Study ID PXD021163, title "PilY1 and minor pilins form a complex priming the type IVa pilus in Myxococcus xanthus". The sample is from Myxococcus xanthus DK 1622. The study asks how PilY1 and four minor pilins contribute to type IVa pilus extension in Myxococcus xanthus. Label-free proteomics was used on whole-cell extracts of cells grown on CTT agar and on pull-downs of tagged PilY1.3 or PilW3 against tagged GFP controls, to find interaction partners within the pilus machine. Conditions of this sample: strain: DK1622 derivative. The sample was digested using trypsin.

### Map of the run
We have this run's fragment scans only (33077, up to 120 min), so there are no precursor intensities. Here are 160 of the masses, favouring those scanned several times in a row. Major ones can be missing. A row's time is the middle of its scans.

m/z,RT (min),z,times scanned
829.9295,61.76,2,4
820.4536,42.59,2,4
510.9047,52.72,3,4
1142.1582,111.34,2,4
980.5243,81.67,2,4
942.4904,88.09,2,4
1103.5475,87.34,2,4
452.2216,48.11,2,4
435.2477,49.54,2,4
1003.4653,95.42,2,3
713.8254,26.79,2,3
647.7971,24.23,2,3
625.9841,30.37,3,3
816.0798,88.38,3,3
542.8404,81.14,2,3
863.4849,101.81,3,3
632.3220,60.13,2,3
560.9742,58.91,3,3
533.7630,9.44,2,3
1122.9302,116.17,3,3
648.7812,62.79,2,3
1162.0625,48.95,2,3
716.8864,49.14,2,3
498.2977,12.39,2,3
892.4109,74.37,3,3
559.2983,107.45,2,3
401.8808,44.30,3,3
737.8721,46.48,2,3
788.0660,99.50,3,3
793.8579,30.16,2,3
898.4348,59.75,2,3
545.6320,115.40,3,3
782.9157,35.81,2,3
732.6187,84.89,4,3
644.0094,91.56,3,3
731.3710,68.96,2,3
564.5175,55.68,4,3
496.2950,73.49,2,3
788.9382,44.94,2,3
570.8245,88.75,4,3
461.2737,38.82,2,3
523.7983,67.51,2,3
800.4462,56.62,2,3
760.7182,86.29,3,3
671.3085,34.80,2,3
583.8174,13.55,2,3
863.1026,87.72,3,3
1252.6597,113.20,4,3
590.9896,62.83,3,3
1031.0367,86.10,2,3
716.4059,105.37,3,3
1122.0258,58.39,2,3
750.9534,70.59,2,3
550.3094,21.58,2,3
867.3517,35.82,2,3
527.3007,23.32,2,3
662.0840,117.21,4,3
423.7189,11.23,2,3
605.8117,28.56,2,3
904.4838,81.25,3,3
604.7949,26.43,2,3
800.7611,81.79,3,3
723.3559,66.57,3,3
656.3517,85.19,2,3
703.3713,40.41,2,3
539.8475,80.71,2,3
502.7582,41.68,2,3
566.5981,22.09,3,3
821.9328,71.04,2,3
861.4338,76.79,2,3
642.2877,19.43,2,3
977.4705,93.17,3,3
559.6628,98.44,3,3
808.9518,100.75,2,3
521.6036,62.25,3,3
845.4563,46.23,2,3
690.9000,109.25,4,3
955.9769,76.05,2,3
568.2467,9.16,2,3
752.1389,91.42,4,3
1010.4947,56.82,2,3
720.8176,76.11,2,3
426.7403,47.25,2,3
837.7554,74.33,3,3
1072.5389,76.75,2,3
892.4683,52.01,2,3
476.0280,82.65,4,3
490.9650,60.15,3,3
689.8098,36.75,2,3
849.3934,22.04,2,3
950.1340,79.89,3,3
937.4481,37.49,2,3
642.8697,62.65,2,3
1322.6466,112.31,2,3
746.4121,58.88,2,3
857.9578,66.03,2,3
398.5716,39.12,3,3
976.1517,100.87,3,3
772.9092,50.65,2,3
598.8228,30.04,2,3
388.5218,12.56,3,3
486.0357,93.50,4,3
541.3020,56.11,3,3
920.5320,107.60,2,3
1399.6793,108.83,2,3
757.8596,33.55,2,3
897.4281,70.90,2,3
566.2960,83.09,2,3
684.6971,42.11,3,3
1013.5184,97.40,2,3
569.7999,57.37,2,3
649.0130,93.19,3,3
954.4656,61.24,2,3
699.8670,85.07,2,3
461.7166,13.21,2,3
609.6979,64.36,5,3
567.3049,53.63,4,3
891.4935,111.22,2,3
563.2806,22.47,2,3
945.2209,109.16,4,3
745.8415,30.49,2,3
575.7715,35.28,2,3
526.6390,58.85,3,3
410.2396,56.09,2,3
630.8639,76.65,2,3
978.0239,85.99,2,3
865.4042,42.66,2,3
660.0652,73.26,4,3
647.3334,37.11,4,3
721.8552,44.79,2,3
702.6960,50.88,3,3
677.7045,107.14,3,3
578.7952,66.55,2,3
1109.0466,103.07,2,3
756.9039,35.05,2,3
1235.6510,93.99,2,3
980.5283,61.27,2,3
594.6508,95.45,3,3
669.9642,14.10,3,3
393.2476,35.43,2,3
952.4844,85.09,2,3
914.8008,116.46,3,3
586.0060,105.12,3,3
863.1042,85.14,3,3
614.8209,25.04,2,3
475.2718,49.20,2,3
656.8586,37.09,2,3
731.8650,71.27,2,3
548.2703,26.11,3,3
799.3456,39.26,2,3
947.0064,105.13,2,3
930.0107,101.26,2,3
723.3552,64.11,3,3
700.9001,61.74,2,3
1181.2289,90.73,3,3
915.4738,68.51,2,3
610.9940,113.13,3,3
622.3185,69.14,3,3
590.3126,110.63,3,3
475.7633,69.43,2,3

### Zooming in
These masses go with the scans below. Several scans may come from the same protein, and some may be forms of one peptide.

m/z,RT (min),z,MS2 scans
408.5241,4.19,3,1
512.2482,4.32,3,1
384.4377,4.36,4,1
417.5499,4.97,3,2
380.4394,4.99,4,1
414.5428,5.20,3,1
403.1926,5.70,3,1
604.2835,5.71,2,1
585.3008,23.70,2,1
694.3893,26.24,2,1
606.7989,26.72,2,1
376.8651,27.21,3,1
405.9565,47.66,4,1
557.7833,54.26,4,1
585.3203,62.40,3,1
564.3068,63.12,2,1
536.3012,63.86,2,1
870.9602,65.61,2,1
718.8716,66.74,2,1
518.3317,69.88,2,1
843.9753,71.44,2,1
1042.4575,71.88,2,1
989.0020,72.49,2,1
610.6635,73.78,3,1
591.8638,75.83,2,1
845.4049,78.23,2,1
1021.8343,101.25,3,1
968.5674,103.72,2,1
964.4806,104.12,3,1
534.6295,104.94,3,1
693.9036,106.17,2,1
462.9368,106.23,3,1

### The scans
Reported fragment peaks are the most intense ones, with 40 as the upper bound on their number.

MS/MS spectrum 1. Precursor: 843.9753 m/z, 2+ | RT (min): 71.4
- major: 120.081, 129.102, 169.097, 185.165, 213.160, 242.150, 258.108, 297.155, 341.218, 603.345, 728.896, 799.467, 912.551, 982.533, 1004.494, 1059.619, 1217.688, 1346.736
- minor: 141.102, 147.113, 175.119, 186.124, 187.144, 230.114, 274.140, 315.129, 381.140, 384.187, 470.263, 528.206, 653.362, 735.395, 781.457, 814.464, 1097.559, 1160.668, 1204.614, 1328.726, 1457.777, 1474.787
First choice: VLQEGTFLPVGGTQLK - 99%
Protein: Sigma-54 dependent transcriptional regulator, Fis family (MXAN_3381, Q1D6Z5)
Peak annotations: imm(F) 120.081; y1-18 129.102; y1 147.113; a2 185.165; b2 213.160; internal-TQ 230.114; internal-LQ 242.150; internal-QE 258.108; internal-QEG 315.129; b3 341.218; b4 470.263; y6 603.345; y14-18^2 728.896; y8-18 781.457; y8 799.467; y9 912.551; y10 1059.619; y11 1160.668; y12 1217.688; y13-18 1328.726; y13 1346.736; y14 1474.787

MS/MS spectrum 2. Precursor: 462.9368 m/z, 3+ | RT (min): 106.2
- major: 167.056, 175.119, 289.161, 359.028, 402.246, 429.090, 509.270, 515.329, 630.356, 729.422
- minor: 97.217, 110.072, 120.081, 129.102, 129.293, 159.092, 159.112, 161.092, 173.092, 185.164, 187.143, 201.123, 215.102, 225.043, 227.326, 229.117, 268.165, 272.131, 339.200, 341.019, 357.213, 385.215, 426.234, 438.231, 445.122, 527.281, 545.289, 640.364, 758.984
First choice: TSTLAALVDLINR - 99%
Protein: Twitching motility protein (MXAN_6705, Q1CXQ1)
Peak annotations: a2 161.092; y1 175.119; internal-DL-28 201.123; internal-VD 215.102; internal-DL 229.117; y2 289.161; internal-TLAA 357.213; y3 402.246; y4 515.329; b6-18 527.281; b6 545.289; y5 630.356; b7-18 640.364; y6 729.422

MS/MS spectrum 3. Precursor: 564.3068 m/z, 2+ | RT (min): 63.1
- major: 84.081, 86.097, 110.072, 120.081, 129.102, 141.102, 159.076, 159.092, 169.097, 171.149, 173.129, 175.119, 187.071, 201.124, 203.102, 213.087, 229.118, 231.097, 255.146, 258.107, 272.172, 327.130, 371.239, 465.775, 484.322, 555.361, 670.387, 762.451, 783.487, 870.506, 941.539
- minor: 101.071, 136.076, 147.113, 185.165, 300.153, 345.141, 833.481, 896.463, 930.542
First choice: DAASLDALVPR - 99%
Protein: Saccharopine dehydrogenase NADP binding domain-containing protein (MXAN_4435, Q1D417)
Peak annotations: imm(L/I) 86.097; a2 159.076; internal-SL-28 173.129; y1 175.119; b2 187.071; internal-SL 201.124; internal-LD 229.118; y2-17 255.146; b3 258.107; y2 272.172; internal-LDA 300.153; b4-18 327.130; b4 345.141; y3 371.239; y4 484.322; y5 555.361; y6 670.387; y8 870.506; y9 941.539

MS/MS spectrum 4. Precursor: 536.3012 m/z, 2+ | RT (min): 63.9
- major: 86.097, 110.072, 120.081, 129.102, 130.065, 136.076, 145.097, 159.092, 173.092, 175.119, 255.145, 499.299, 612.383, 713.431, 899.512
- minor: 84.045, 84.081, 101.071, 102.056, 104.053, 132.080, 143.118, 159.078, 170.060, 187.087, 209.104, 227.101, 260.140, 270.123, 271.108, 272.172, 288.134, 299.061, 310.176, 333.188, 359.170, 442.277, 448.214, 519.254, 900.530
First choice: TAWTLGGLPR - 99%
Protein: Glycosyl transferase, group 1 (MXAN_5332, Q1D1J1)
Peak annotations: imm(L/I) 86.097; a2 145.097; imm(W) 159.092; b2 173.092; y1 175.119; y2-17 255.145; internal-WT-28 260.140; internal-WT-18 270.123; y2 272.172; internal-WT 288.134; b3 359.170; y4 442.277; y5 499.299; y6 612.383; y7 713.431; y8 899.512

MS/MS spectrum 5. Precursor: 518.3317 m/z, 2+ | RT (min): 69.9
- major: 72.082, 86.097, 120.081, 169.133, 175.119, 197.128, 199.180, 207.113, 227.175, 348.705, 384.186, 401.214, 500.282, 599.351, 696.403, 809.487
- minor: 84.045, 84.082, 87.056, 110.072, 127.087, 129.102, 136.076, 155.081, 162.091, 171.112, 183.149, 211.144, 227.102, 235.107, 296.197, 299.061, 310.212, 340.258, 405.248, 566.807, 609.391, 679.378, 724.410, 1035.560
First choice: LLLPVVPER - 99%
Protein: Twitching motility protein (MXAN_6705, Q1CXQ1)
Peak annotations: imm(V) 72.082; imm(E-18) 84.045; imm(L/I) 86.097; internal-PV-28 169.133; y1 175.119; internal-LP-28 183.149; internal-PV 197.128; a2 199.180; internal-LP 211.144; internal-PE 227.102; b2 227.175; internal-PVV 296.197; internal-LPV 310.212; b3 340.258; y6^2 348.705; y3-17 384.186; y3 401.214; y7^2 405.248; y4 500.282; y5 599.351; y6-17 679.378; y6 696.403; y7 809.487

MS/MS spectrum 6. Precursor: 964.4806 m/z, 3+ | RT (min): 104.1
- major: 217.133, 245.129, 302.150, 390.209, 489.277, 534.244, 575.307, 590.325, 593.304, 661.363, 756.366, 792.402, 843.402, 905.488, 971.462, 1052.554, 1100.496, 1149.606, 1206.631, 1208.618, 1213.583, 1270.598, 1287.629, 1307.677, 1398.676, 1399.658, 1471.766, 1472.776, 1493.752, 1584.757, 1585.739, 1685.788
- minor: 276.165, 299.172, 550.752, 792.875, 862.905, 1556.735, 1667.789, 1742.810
First choice: DALGVHYSQELGQWTGPFLMATVNTR - 99%
Protein: Saccharopine dehydrogenase NADP binding domain-containing protein (MXAN_4435, Q1D417)
Peak annotations: internal-PF-28 217.133; internal-PF 245.129; y2 276.165; internal-LGQ 299.172; internal-GPF 302.150; y3 390.209; y4 489.277; b10^2 550.752; y10^2 575.307; y5 590.325; b6 593.304; y6 661.363; b7 756.366; y7 792.402; b14^2 792.875; b8 843.402; b16-18^2 862.905; y8 905.488; b9 971.462; y9 1052.554; b10 1100.496; y10 1149.606; y11 1206.631; b11 1213.583; b12 1270.598; y23-18^2 1287.629; y12 1307.677; b13 1398.676; y13 1493.752; b15-18 1667.789; b15 1685.788; b16 1742.810

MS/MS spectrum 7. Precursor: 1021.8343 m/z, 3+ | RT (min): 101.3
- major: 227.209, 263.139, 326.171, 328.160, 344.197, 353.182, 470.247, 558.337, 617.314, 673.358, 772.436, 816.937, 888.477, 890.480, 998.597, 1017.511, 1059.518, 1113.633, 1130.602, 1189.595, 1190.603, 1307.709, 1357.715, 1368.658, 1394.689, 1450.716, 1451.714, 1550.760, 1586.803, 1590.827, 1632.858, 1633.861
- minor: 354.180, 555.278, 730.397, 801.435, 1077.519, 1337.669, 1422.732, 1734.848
First choice: AQQPFVVQNC[+57.0215]SAFNDNLLESALFGHTR - 90%
Protein: Sigma-54 dependent transcriptional regulator, Fis family (MXAN_3381, Q1D6Z5)
Peak annotations: b3 328.160; internal-PFV 344.197; internal-QQP 354.180; y4 470.247; y5 617.314; y6 730.397; y7 801.435; y8 888.477; y9 1017.511; y10 1130.602; y12 1357.715; y24^2 1368.658; y14 1586.803

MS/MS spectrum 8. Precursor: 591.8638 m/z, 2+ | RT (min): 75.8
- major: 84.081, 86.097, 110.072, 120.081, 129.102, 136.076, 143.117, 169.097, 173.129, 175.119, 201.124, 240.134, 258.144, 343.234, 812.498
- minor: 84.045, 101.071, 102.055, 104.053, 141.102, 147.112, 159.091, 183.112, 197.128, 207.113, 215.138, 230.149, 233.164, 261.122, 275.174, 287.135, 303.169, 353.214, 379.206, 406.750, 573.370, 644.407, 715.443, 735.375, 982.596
First choice: LSGLPAAILTAR - 99%
Protein: 3-deoxy-D-manno-octulosonate 8-phosphate phosphatase (kdsC, Q1DDB9)
Peak annotations: imm(L/I) 86.097; internal-PA-28 141.102; internal-PA 169.097; a2 173.129; y1 175.119; b2-18 183.112; internal-LT-18 197.128; b2 201.124; internal-LT 215.138; a3 230.149; b3-18 240.134; b3 258.144; b4-18 353.214; y8^2 406.750; y5 573.370; y6 644.407; y7 715.443; y8 812.498; y10 982.596

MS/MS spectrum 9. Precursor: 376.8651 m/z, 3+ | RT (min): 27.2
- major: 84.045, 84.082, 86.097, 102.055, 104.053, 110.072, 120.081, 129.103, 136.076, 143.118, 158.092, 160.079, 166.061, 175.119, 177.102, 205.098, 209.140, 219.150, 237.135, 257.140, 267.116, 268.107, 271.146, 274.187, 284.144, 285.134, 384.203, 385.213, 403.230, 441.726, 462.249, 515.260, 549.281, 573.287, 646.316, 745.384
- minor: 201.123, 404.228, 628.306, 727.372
First choice: VFHVGGEEVR - 99%
Protein: ABC transporter, ATP-binding protein (MXAN_4174, Q1D4S4)
Peak annotations: imm(E-18) 84.045; imm(E) 102.055; imm(H) 110.072; imm(F) 120.081; y1-17 158.092; y1 175.119; internal-HV-28 209.140; a2 219.150; internal-HV 237.135; internal-FH-28 257.140; y2 274.187; internal-FH 285.134; b3 384.203; y3 403.230; y8^2 441.726; y9^2 515.260; y6-18 628.306; y6 646.316; y7-18 727.372; y7 745.384

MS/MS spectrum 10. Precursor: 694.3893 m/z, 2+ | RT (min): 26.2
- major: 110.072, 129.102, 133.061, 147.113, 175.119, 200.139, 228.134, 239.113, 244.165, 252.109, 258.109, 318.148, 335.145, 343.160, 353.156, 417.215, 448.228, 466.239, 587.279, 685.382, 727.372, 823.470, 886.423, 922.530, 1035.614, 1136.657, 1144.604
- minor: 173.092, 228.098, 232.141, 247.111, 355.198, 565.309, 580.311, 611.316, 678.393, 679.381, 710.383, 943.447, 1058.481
First choice: GGHTLVLVTHEPK - 99%
Protein: ABC transporter, ATP-binding protein (MXAN_4174, Q1D4S4)
Peak annotations: imm(H) 110.072; y1-18 129.102; y1 147.113; internal-HT 239.113; y2 244.165; b3 252.109; b4-18 335.145; b4 353.156; y3-18 355.198; b5-18 448.228; b5 466.239; b6 565.309; y5 611.316; b7 678.393; prec-18^2 685.382; y6 710.383; y7 823.470; y8 922.530; y9 1035.614; y10 1136.657; b11 1144.604

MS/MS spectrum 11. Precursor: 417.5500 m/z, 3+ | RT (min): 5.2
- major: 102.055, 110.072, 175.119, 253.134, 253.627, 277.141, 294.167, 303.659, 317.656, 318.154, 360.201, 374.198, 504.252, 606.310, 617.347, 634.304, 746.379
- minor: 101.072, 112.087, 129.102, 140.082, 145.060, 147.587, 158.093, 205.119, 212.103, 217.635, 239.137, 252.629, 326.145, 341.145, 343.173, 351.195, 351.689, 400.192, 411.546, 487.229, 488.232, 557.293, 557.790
First choice: HRPNELSGGQR - 99%
Protein: ABC transporter, ATP-binding protein (MXAN_4174, Q1D4S4)
Peak annotations: imm(Q) 101.072; imm(E) 102.055; imm(H) 110.072; imm(R-17) 112.087; internal-SG 145.060; b2^2 147.587; y1-17 158.093; y1 175.119; internal-PN 212.103; y5^2 252.629; b4^2 253.134; b2-17 277.141; b2 294.167; b5^2 317.656; internal-PNE 341.145; y3-17 343.173; y3 360.201; b6^2 374.198; y4-17 400.192; prec-18^3 411.546; y5-17 487.229; b4-17 488.232; y5 504.252; y10^2 557.293; a5 606.310; b5 634.304; y7 746.379

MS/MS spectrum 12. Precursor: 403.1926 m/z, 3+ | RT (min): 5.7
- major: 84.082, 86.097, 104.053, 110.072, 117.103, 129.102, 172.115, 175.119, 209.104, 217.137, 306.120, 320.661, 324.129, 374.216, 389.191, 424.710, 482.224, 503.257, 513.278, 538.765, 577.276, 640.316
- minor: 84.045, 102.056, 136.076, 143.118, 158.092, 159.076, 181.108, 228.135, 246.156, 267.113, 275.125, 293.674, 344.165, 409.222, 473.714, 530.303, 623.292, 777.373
First choice: MIDAHHEQAR - 99%
Protein: Saccharopine dehydrogenase NADP binding domain-containing protein (MXAN_4435, Q1D417)
Peak annotations: imm(E-18) 84.045; imm(L/I) 86.097; imm(E) 102.056; imm(M) 104.053; imm(H) 110.072; y1-17 158.092; y1 175.119; internal-AH-28 181.108; internal-AH 209.104; a2 217.137; y2 246.156; internal-HH 275.125; y5^2 320.661; internal-DAH 324.129; y3 374.216; y6^2 389.191; y7^2 424.710; y8-17^2 473.714; y8^2 482.224; y4 503.257; y9^2 538.765; y5-17 623.292; y5 640.316; y6 777.373

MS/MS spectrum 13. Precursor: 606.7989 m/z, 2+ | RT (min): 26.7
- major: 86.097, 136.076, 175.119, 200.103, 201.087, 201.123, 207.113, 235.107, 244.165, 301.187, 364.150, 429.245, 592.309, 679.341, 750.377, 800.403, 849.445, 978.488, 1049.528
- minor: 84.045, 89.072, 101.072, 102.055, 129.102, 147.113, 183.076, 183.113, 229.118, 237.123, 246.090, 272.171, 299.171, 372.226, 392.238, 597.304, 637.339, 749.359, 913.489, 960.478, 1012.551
First choice: YAEVASYGAGPK - 99%
Protein: Saccharopine dehydrogenase NADP binding domain-containing protein (MXAN_4435, Q1D417)
Peak annotations: imm(E-18) 84.045; imm(E) 102.055; y1-18 129.102; imm(Y) 136.076; y1 147.113; internal-AE-18 183.076; internal-AE 201.087; internal-EV-28 201.123; a2 207.113; internal-EV 229.118; b2 235.107; y2 244.165; y3 301.187; b3 364.150; y4 372.226; y5 429.245; y6 592.309; y7 679.341; y8 750.377; y9 849.445; y10-18 960.478; y10 978.488; y11 1049.528

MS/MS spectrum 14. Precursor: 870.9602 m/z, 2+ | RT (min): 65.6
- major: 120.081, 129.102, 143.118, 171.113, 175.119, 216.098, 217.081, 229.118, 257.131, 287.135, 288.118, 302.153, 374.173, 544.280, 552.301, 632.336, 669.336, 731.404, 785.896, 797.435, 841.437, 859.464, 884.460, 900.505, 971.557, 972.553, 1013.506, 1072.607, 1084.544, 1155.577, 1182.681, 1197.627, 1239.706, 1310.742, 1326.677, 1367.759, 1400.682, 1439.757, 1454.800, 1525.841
First choice: SQASGAGPLIQVENITR - 90%
Protein: ABC transporter, ATP-binding protein (MXAN_4174, Q1D4S4)
Peak annotations: y1 175.119; b2 216.098; internal-VE 229.118; b3 287.135; y5 632.336; y6 731.404; y7 859.464; y8 972.553; y10 1182.681; y11 1239.706; y12 1310.742; y13 1367.759; y14 1454.800; y15 1525.841
Further peaks fit a co-eluting peptide: AVMLELAESKPSFYR, charge 2, m/z 870.95; its peaks: b2 171.113; b3 302.153; b5 544.280; y5 669.336; y6 797.435; y7 884.460; y8 1013.506; y9 1084.544; y10 1197.627; y11 1326.677; y12 1439.757

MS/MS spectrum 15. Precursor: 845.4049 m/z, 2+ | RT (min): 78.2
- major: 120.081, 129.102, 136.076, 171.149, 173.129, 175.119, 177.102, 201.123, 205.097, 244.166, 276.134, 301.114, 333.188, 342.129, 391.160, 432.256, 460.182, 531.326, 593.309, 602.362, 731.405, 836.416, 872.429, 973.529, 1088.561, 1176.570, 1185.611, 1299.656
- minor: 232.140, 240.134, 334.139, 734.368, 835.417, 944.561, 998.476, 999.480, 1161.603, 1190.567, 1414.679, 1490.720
First choice: GFADNPDELEAVVTGR - 99%
Protein: Twitching motility protein (MXAN_6705, Q1CXQ1)
Peak annotations: imm(F) 120.081; internal-VT-28 173.129; y1 175.119; a2 177.102; internal-VT 201.123; b2 205.097; y2 232.140; b3 276.134; internal-ADN 301.114; y3 333.188; internal-FAD 334.139; internal-PDE 342.129; b4 391.160; y4 432.256; y5 531.326; y11^2 593.309; y6 602.362; y7 731.405; y9 973.529; y10 1088.561; y11 1185.611; y12 1299.656; y13 1414.679

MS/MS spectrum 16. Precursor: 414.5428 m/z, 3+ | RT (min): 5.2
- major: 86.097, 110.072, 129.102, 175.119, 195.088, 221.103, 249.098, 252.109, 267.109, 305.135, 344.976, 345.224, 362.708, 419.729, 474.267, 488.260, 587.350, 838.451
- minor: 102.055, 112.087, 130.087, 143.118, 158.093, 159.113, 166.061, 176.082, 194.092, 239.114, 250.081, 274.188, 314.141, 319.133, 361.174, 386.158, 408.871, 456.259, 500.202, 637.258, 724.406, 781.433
First choice: EHHGGHLEAVR - 99%
Protein: Saccharopine dehydrogenase NADP binding domain-containing protein (MXAN_4435, Q1D417)
Peak annotations: imm(L/I) 86.097; a1 102.055; imm(H) 110.072; imm(R-17) 112.087; y1-17 158.093; y1 175.119; internal-HG 195.088; a2 239.114; b2-18 249.098; internal-HGG 252.109; b2 267.109; y2 274.188; b6-18^2 319.133; y3 345.224; y6^2 362.708; b3-18 386.158; prec-17^3 408.871; y8^2 419.729; y4-18 456.259; y4 474.267; y9^2 488.260; b5-18 500.202; y5 587.350; b6-18 637.258; y6 724.406; y7 781.433; y8 838.451

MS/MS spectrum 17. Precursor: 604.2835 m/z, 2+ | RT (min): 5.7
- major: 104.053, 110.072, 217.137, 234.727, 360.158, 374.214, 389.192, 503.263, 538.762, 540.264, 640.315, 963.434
Same neutral mass as scan 12, at another charge and at about the same time. Recurring here: that scan's y3, y4, y5, y6^2 and y9^2.
First choice: MIDAHHEQAR - 99%
Protein: Saccharopine dehydrogenase NADP binding domain-containing protein (MXAN_4435, Q1D417)
Peak annotations: imm(M) 104.053; imm(H) 110.072; a2 217.137; b3 360.158; y3 374.214; y6^2 389.192; y4 503.263; y9^2 538.762; y5 640.315; y8 963.434

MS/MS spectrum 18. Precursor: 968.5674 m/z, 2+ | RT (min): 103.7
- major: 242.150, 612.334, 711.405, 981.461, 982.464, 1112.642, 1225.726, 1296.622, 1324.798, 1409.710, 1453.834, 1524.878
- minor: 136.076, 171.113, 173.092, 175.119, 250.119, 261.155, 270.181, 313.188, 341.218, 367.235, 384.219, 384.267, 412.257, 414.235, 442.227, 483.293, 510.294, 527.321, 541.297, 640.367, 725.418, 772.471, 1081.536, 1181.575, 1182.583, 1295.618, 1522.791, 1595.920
First choice: GLVAAAEVLPGSVSLGNLIR - 99%
Protein: Twitching motility protein (MXAN_6705, Q1CXQ1)
Peak annotations: b2 171.113; y1 175.119; internal-VAA 242.150; b3 270.181; internal-VAAA 313.188; b4 341.218; internal-VLPG 367.235; b5 412.257; b6 483.293; internal-PGSVSL 541.297; b7 612.334; b8 711.405; y7 772.471; y11 1112.642; y12 1225.726; y13 1324.798; y14 1453.834; y15 1524.878; y16 1595.920
Further peaks fit a co-eluting peptide: TALQLLNTVPAMSWYAR, charge 2, m/z 968.01; its peaks: b2 173.092; b4 414.235; b5 527.321; y8 981.461; y10 1181.575; y11 1295.618

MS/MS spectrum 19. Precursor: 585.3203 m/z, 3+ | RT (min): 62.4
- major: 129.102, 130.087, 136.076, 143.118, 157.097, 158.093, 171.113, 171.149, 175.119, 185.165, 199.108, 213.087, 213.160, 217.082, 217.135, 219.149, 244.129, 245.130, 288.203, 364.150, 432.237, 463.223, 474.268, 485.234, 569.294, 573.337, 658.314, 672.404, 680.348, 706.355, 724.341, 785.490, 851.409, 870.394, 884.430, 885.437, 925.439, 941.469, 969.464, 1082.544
First choice: GSLREDPDVIVVGELR - 99%
Protein: Twitching motility protein (MXAN_6705, Q1CXQ1)
Peak annotations: internal-VG-28 129.102; internal-VG 157.097; y1-17 158.093; y1 175.119; internal-VI-28 185.165; internal-DP 213.087; internal-VI 213.160; y2 288.203; y4 474.268; b9^2 485.234; y5 573.337; b6 658.314; y6 672.404; y7 785.490; b8 870.394; a9 941.469; b9 969.464; b10 1082.544

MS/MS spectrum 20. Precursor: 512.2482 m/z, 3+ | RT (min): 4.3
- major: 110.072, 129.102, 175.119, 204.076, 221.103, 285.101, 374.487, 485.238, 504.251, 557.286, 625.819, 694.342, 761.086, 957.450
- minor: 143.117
Relative to scan 11, the neutral mass is about 284.09 Da heavier. Shared peaks include that scan's y1, y5 and y10^2.
First choice: M[+15.9949]HHRPNELSGGQR - 90%
Protein: ABC transporter, ATP-binding protein (MXAN_4174, Q1D4S4)
Peak annotations: imm(H) 110.072; y1 175.119; b2-64 221.103; b2 285.101; y5 504.251; y10^2 557.286; y11^2 625.819; y12^2 694.342

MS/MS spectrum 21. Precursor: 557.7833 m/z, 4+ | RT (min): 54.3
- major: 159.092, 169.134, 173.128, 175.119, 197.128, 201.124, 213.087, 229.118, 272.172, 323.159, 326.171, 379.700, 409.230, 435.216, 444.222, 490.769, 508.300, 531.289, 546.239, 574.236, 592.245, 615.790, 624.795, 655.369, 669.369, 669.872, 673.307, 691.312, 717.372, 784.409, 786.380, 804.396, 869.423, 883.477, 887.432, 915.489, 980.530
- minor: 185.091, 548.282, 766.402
First choice: ETSHHVLTVEDPVEFVHPR - 99%
Protein: Twitching motility protein (MXAN_6705, Q1CXQ1)
Peak annotations: internal-PV-28 169.134; internal-TV-28 173.128; y1 175.119; internal-PV 197.128; internal-TV 201.124; b2-18 213.087; internal-VE 229.118; y2 272.172; internal-PVE 326.171; y3 409.230; b8-18^2 444.222; y8^2 490.769; y4 508.300; y9^2 548.282; b5-18 574.236; b5 592.245; b11-18^2 615.790; b11^2 624.795; y5 655.369; b6-18 673.307; b6 691.312; y6-18 766.402; y6 784.409; b7-18 786.380; b7 804.396; y7 883.477; b8-18 887.432; y8 980.530

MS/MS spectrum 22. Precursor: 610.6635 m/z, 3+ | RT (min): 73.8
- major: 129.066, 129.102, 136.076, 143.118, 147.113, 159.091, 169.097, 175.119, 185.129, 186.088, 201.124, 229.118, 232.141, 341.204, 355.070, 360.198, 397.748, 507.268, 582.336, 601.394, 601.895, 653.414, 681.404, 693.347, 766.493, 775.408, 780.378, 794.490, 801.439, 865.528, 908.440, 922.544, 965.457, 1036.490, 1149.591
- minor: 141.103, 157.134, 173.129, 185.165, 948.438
First choice: GRPASLVLAGQSWFGAGR - 99%
Protein: Glycosyl transferase, group 1 (MXAN_5332, Q1D1J1)
Peak annotations: internal-AG 129.066; internal-PA-28 141.103; internal-LA-28 157.134; imm(W) 159.091; internal-PA 169.097; internal-SL-28 173.129; y1 175.119; internal-LA 185.129; internal-GQ 186.088; internal-SL 201.124; y2 232.141; b7^2 341.204; y4 360.198; b8^2 397.748; y5 507.268; b6 582.336; a7 653.414; b7 681.404; y6 693.347; a8 766.493; y7 780.378; b8 794.490; b9 865.528; y8 908.440; b10 922.544; y9-17 948.438; y9 965.457; y10 1036.490; y11 1149.591

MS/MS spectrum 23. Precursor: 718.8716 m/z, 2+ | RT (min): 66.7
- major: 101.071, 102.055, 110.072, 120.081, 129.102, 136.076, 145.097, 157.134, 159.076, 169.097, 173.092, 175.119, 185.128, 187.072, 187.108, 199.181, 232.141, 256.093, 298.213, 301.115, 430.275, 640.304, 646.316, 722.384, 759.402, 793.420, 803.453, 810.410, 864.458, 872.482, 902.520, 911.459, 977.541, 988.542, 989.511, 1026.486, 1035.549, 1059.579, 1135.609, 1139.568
First choice: TAEGTLAAYEAALR - 99%
Protein: Glycosyl transferase, group 1 (MXAN_5332, Q1D1J1)
Peak annotations: imm(E) 102.055; imm(Y) 136.076; a2 145.097; b2 173.092; y1 175.119; y4 430.275; y6 722.384; y7 793.420; y8 864.458; y9 977.541; y11 1135.609

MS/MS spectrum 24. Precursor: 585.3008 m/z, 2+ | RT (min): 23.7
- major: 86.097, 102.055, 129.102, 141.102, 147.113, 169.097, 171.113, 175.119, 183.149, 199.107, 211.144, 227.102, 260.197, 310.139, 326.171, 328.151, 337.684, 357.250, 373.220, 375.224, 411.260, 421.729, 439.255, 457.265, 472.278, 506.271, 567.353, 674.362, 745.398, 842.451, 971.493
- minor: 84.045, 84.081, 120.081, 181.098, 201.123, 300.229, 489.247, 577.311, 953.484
First choice: TPEPAPAPAYR - 99%
Protein: Twitching motility protein (MXAN_6705, Q1CXQ1)
Peak annotations: imm(E-18) 84.045; imm(E) 102.055; internal-PA-28 141.102; internal-PA 169.097; a2 171.113; y1 175.119; b2-18 181.098; b2 199.107; internal-PE 227.102; b3-18 310.139; b3 328.151; y6^2 337.684; y8^2 421.729; y4-17 489.247; y4 506.271; y5 577.311; y6 674.362; y7 745.398; y8 842.451; y9-18 953.484; y9 971.493

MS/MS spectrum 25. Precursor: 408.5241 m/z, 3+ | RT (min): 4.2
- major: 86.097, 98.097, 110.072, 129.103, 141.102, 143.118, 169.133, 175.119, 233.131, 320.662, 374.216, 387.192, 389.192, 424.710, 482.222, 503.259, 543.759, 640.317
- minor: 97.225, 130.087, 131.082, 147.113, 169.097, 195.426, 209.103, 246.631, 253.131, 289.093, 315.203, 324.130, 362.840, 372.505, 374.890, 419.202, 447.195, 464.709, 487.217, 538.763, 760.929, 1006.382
Compared with scan 12, the neutral mass is about 15.99 Da heavier. Recurring here: scan 12's y3, y4, y5, y5^2, y6^2, y7^2, y8^2 and y9^2.
First choice: M[+15.9949]IDAHHEQAR - 99%
Protein: Saccharopine dehydrogenase NADP binding domain-containing protein (MXAN_4435, Q1D417)
Peak annotations: imm(L/I) 86.097; imm(H) 110.072; y1 175.119; internal-AH 209.103; a2 233.131; y5^2 320.662; internal-DAH 324.130; y3 374.216; prec-64^3 387.192; y6^2 389.192; y7^2 424.710; b4 447.195; y8^2 482.222; y4 503.259; y9^2 538.763; y5 640.317

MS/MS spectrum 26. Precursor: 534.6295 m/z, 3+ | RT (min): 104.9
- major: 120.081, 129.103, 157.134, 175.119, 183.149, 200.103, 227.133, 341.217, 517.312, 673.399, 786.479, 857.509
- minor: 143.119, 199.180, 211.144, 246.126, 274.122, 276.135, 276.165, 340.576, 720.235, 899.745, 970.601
First choice: C[+57.0215]LASALEALGVQLTR - 99%
Protein: Glycosyl transferase, group 1 (MXAN_5332, Q1D1J1)
Peak annotations: y1 175.119; a2 246.126; b2 274.122; y2 276.165; internal-VQL 341.217; y4 517.312; y6 673.399; y7 786.479; y8 857.509

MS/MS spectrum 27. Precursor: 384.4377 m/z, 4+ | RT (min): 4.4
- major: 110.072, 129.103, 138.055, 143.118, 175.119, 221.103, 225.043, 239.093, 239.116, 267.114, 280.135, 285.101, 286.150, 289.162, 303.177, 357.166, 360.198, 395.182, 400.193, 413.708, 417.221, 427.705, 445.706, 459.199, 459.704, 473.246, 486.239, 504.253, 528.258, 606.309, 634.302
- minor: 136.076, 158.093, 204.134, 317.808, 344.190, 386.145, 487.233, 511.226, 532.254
The same neutral mass as scan 20, at another charge and at about the same time. Shared peaks include scan 20's b2, y1 and y5.
First choice: M[+15.9949]HHRPNELSGGQR - 99%
Protein: ABC transporter, ATP-binding protein (MXAN_4174, Q1D4S4)
Peak annotations: imm(H) 110.072; y1-17 158.093; y1 175.119; b2-64 221.103; b2 285.101; y2-17 286.150; y2 303.177; y3 360.198; b6^2 395.182; y4-17 400.193; y4 417.221; b7^2 459.704; y5-18 486.239; y5 504.253

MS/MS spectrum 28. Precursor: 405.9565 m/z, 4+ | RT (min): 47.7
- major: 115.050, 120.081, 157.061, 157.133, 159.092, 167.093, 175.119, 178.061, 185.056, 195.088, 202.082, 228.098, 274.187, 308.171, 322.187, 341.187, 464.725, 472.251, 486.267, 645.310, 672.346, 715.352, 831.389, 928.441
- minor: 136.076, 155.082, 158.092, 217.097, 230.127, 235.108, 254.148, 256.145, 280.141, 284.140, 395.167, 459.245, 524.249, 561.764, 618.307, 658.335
First choice: SNALLGHPWGEHFR - 99%
Protein: Saccharopine dehydrogenase NADP binding domain-containing protein (MXAN_4435, Q1D417)
Peak annotations: imm(F) 120.081; y1-17 158.092; imm(W) 159.092; internal-GH-28 167.093; y1 175.119; b2-17 185.056; internal-GH 195.088; b2 202.082; y3^2 230.127; internal-PW-28 256.145; internal-PW 284.140; internal-LGH 308.171; y2 322.187; y3 459.245; y7^2 464.725; y8-18^2 524.249; y9^2 561.764; y10^2 618.307; y5 645.310; y6 831.389; y7 928.441

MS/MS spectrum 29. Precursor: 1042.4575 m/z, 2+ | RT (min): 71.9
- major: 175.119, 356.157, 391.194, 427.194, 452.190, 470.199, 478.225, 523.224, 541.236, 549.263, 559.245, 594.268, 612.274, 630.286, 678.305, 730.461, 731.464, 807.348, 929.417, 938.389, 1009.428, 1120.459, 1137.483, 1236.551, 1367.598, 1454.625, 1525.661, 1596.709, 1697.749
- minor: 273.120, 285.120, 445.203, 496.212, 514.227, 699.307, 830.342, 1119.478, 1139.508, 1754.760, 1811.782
First choice: GGASGGTAASMVQAMEEASTDR - 99%
Protein: Saccharopine dehydrogenase NADP binding domain-containing protein (MXAN_4435, Q1D417)
Peak annotations: y1 175.119; b4 273.120; y3 391.194; b7-18 470.199; y4 478.225; b8-18 541.236; y5 549.263; b8 559.245; b9-18 612.274; b9 630.286; y6 678.305; b10-18 699.307; y7 807.348; b11-18 830.342; b12-18 929.417; y8 938.389; y9 1009.428; y10-18 1119.478; y10-17 1120.459; y10 1137.483; y11 1236.551; y12 1367.598; y13 1454.625; y14 1525.661; y15 1596.709; y16 1697.749; y17 1754.760; y18 1811.782

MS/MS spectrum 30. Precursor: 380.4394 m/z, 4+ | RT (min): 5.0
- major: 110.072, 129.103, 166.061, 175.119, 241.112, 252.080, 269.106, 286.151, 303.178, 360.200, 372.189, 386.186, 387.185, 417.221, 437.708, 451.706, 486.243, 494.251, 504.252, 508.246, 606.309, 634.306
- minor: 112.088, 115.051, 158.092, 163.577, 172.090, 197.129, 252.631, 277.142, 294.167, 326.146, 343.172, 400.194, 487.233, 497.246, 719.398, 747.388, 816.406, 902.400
Against scan 27, this peptide measures about 15.99 Da lighter. The peaks in common include scan 27's y1, y2, y3, y4 and y5. Moved by the same mass, divided by the ion's charge: that scan's b2 to 269.106, b6^2 to 387.185, b7^2 to 451.706.
First choice: MHHRPNELSGGQR - 99%
Protein: ABC transporter, ATP-binding protein (MXAN_4174, Q1D4S4)
Peak annotations: imm(H) 110.072; imm(R-17) 112.088; internal-GG 115.051; y1-17 158.092; y3-17^2 172.090; y1 175.119; a2 241.112; y5^2 252.631; b2 269.106; y2-17 286.151; internal-HR 294.167; y2 303.178; y3-17 343.172; y3 360.200; b6^2 387.185; y4-17 400.194; y4 417.221; b7^2 451.706; y5-18 486.243; internal-RPNE 497.246; y5 504.252; b8^2 508.246; b7 902.400

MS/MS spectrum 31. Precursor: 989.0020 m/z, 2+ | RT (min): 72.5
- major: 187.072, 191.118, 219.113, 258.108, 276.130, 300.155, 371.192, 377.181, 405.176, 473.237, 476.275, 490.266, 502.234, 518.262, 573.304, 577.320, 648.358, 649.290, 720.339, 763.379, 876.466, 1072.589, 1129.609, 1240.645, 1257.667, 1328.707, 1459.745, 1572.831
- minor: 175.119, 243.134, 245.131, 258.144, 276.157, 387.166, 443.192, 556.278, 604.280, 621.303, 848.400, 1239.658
First choice: FAGELMAQGPVLDATTVEK - 99%
Protein: Twitching motility protein (MXAN_6705, Q1CXQ1)
Peak annotations: internal-GE 187.072; a2 191.118; b2 219.113; internal-EL 243.134; internal-LM 245.131; internal-AGE 258.108; y2-18 258.144; y2 276.157; internal-GEL 300.155; internal-AGEL 371.192; a4 377.181; b4-18 387.166; b4 405.176; y4 476.275; a5 490.266; b5 518.262; y5 577.320; y6 648.358; b7 720.339; y7 763.379; b8 848.400; y8 876.466; y10 1072.589; y11 1129.609; y12-18 1239.658; y12-17 1240.645; y12 1257.667; y13 1328.707; y14 1459.745; y15 1572.831

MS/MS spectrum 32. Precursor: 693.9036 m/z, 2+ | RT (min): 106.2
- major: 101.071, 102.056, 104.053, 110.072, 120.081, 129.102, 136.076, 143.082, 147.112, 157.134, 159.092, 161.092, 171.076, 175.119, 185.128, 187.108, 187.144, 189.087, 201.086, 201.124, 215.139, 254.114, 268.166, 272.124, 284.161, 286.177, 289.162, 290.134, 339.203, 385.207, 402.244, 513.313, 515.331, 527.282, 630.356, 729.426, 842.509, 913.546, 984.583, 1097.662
Same neutral mass as scan 2, at another charge and at about the same time. The peaks in common include scan 2's y1, y2, y3, y4, y5 and y6.
First choice: TSTLAALVDLINR - 99%
Protein: Twitching motility protein (MXAN_6705, Q1CXQ1)
Peak annotations: internal-AA 143.082; internal-LA-28 157.134; a2 161.092; b2-18 171.076; y1 175.119; internal-LA 185.128; internal-TL-28 187.144; b2 189.087; internal-TL 215.139; internal-TLA-18 268.166; b3-18 272.124; internal-TLA 286.177; y2 289.162; b3 290.134; b4-18 385.207; y3 402.244; y4 515.331; b6-18 527.282; y5 630.356; y6 729.426; y7 842.509; y8 913.546; y9 984.583; y10 1097.662

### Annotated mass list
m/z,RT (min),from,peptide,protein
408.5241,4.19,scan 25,M[+15.9949]IDAHHEQAR,Saccharopine dehydrogenase NADP binding domain-containing protein (Q1D417)
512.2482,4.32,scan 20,M[+15.9949]HHRPNELSGGQR,"ABC transporter, ATP-binding protein (Q1D4S4)"
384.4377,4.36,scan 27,M[+15.9949]HHRPNELSGGQR,"ABC transporter, ATP-binding protein (Q1D4S4)"
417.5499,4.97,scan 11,HRPNELSGGQR,"ABC transporter, ATP-binding protein (Q1D4S4)"
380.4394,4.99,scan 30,MHHRPNELSGGQR,"ABC transporter, ATP-binding protein (Q1D4S4)"
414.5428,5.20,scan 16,EHHGGHLEAVR,Saccharopine dehydrogenase NADP binding domain-containing protein (Q1D417)
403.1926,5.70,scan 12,MIDAHHEQAR,Saccharopine dehydrogenase NADP binding domain-containing protein (Q1D417)
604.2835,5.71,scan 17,MIDAHHEQAR,Saccharopine dehydrogenase NADP binding domain-containing protein (Q1D417)
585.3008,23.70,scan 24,TPEPAPAPAYR,Twitching motility protein (Q1CXQ1)
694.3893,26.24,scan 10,GGHTLVLVTHEPK,"ABC transporter, ATP-binding protein (Q1D4S4)"
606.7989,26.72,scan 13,YAEVASYGAGPK,Saccharopine dehydrogenase NADP binding domain-containing protein (Q1D417)
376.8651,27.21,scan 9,VFHVGGEEVR,"ABC transporter, ATP-binding protein (Q1D4S4)"
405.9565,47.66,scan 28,SNALLGHPWGEHFR,Saccharopine dehydrogenase NADP binding domain-containing protein (Q1D417)
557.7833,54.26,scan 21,ETSHHVLTVEDPVEFVHPR,Twitching motility protein (Q1CXQ1)
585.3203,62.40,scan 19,GSLREDPDVIVVGELR,Twitching motility protein (Q1CXQ1)
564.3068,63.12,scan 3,DAASLDALVPR,Saccharopine dehydrogenase NADP binding domain-containing protein (Q1D417)
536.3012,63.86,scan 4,TAWTLGGLPR,"Glycosyl transferase, group 1 (Q1D1J1)"
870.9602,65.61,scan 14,SQASGAGPLIQVENITR,"ABC transporter, ATP-binding protein (Q1D4S4)"
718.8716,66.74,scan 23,TAEGTLAAYEAALR,"Glycosyl transferase, group 1 (Q1D1J1)"
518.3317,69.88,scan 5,LLLPVVPER,Twitching motility protein (Q1CXQ1)
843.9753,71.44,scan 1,VLQEGTFLPVGGTQLK,"Sigma-54 dependent transcriptional regulator, Fis family (Q1D6Z5)"
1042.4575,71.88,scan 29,GGASGGTAASMVQAMEEASTDR,Saccharopine dehydrogenase NADP binding domain-containing protein (Q1D417)
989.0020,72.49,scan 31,FAGELMAQGPVLDATTVEK,Twitching motility protein (Q1CXQ1)
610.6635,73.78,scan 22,GRPASLVLAGQSWFGAGR,"Glycosyl transferase, group 1 (Q1D1J1)"
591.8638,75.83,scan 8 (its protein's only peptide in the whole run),LSGLPAAILTAR,kdsC (rests on one peptide)
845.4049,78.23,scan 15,GFADNPDELEAVVTGR,Twitching motility protein (Q1CXQ1)
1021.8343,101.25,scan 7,AQQPFVVQNC[+57.0215]SAFNDNLLESALFGHTR,"Sigma-54 dependent transcriptional regulator, Fis family (Q1D6Z5)"
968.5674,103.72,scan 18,GLVAAAEVLPGSVSLGNLIR,Twitching motility protein (Q1CXQ1)
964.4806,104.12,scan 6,DALGVHYSQELGQWTGPFLMATVNTR,Saccharopine dehydrogenase NADP binding domain-containing protein (Q1D417)
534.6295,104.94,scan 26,C[+57.0215]LASALEALGVQLTR,"Glycosyl transferase, group 1 (Q1D1J1)"
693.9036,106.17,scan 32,TSTLAALVDLINR,Twitching motility protein (Q1CXQ1)
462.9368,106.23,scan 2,TSTLAALVDLINR,Twitching motility protein (Q1CXQ1)

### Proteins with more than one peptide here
- Scans 1 and 7: 2 peptides of Sigma-54 dependent transcriptional regulator, Fis family (MXAN_3381, Q1D6Z5). These scans cover residues 253-279 and 320-335 of its 530 residues.
- Scans 2, 5, 15, 18, 19, 21, 24, 31 and 32: 8 peptides of Twitching motility protein (MXAN_6705, Q1CXQ1). These scans cover residues 139-149, 222-249, 328-359, 382-397, 467-486 and 528-543 of its 574 residues.
- Scans 3, 6, 12, 13, 16, 17, 25, 28 and 29: 7 peptides of Saccharopine dehydrogenase NADP binding domain-containing protein (MXAN_4435, Q1D417). These scans cover residues 74-84, 126-135, 165-175, 183-204, 229-254 and 259-284 of its 419 residues.
- Scans 4, 22, 23 and 26: 4 peptides of Glycosyl transferase, group 1 (MXAN_5332, Q1D1J1). These scans cover residues 24-38, 55-64, 211-228 and 347-360 of its 361 residues.
- Scans 9, 10, 11, 14, 20, 27 and 30: 5 peptides of ABC transporter, ATP-binding protein (MXAN_4174, Q1D4S4). These scans cover residues 2-28, 144-156 and 199-211 of its 250 residues.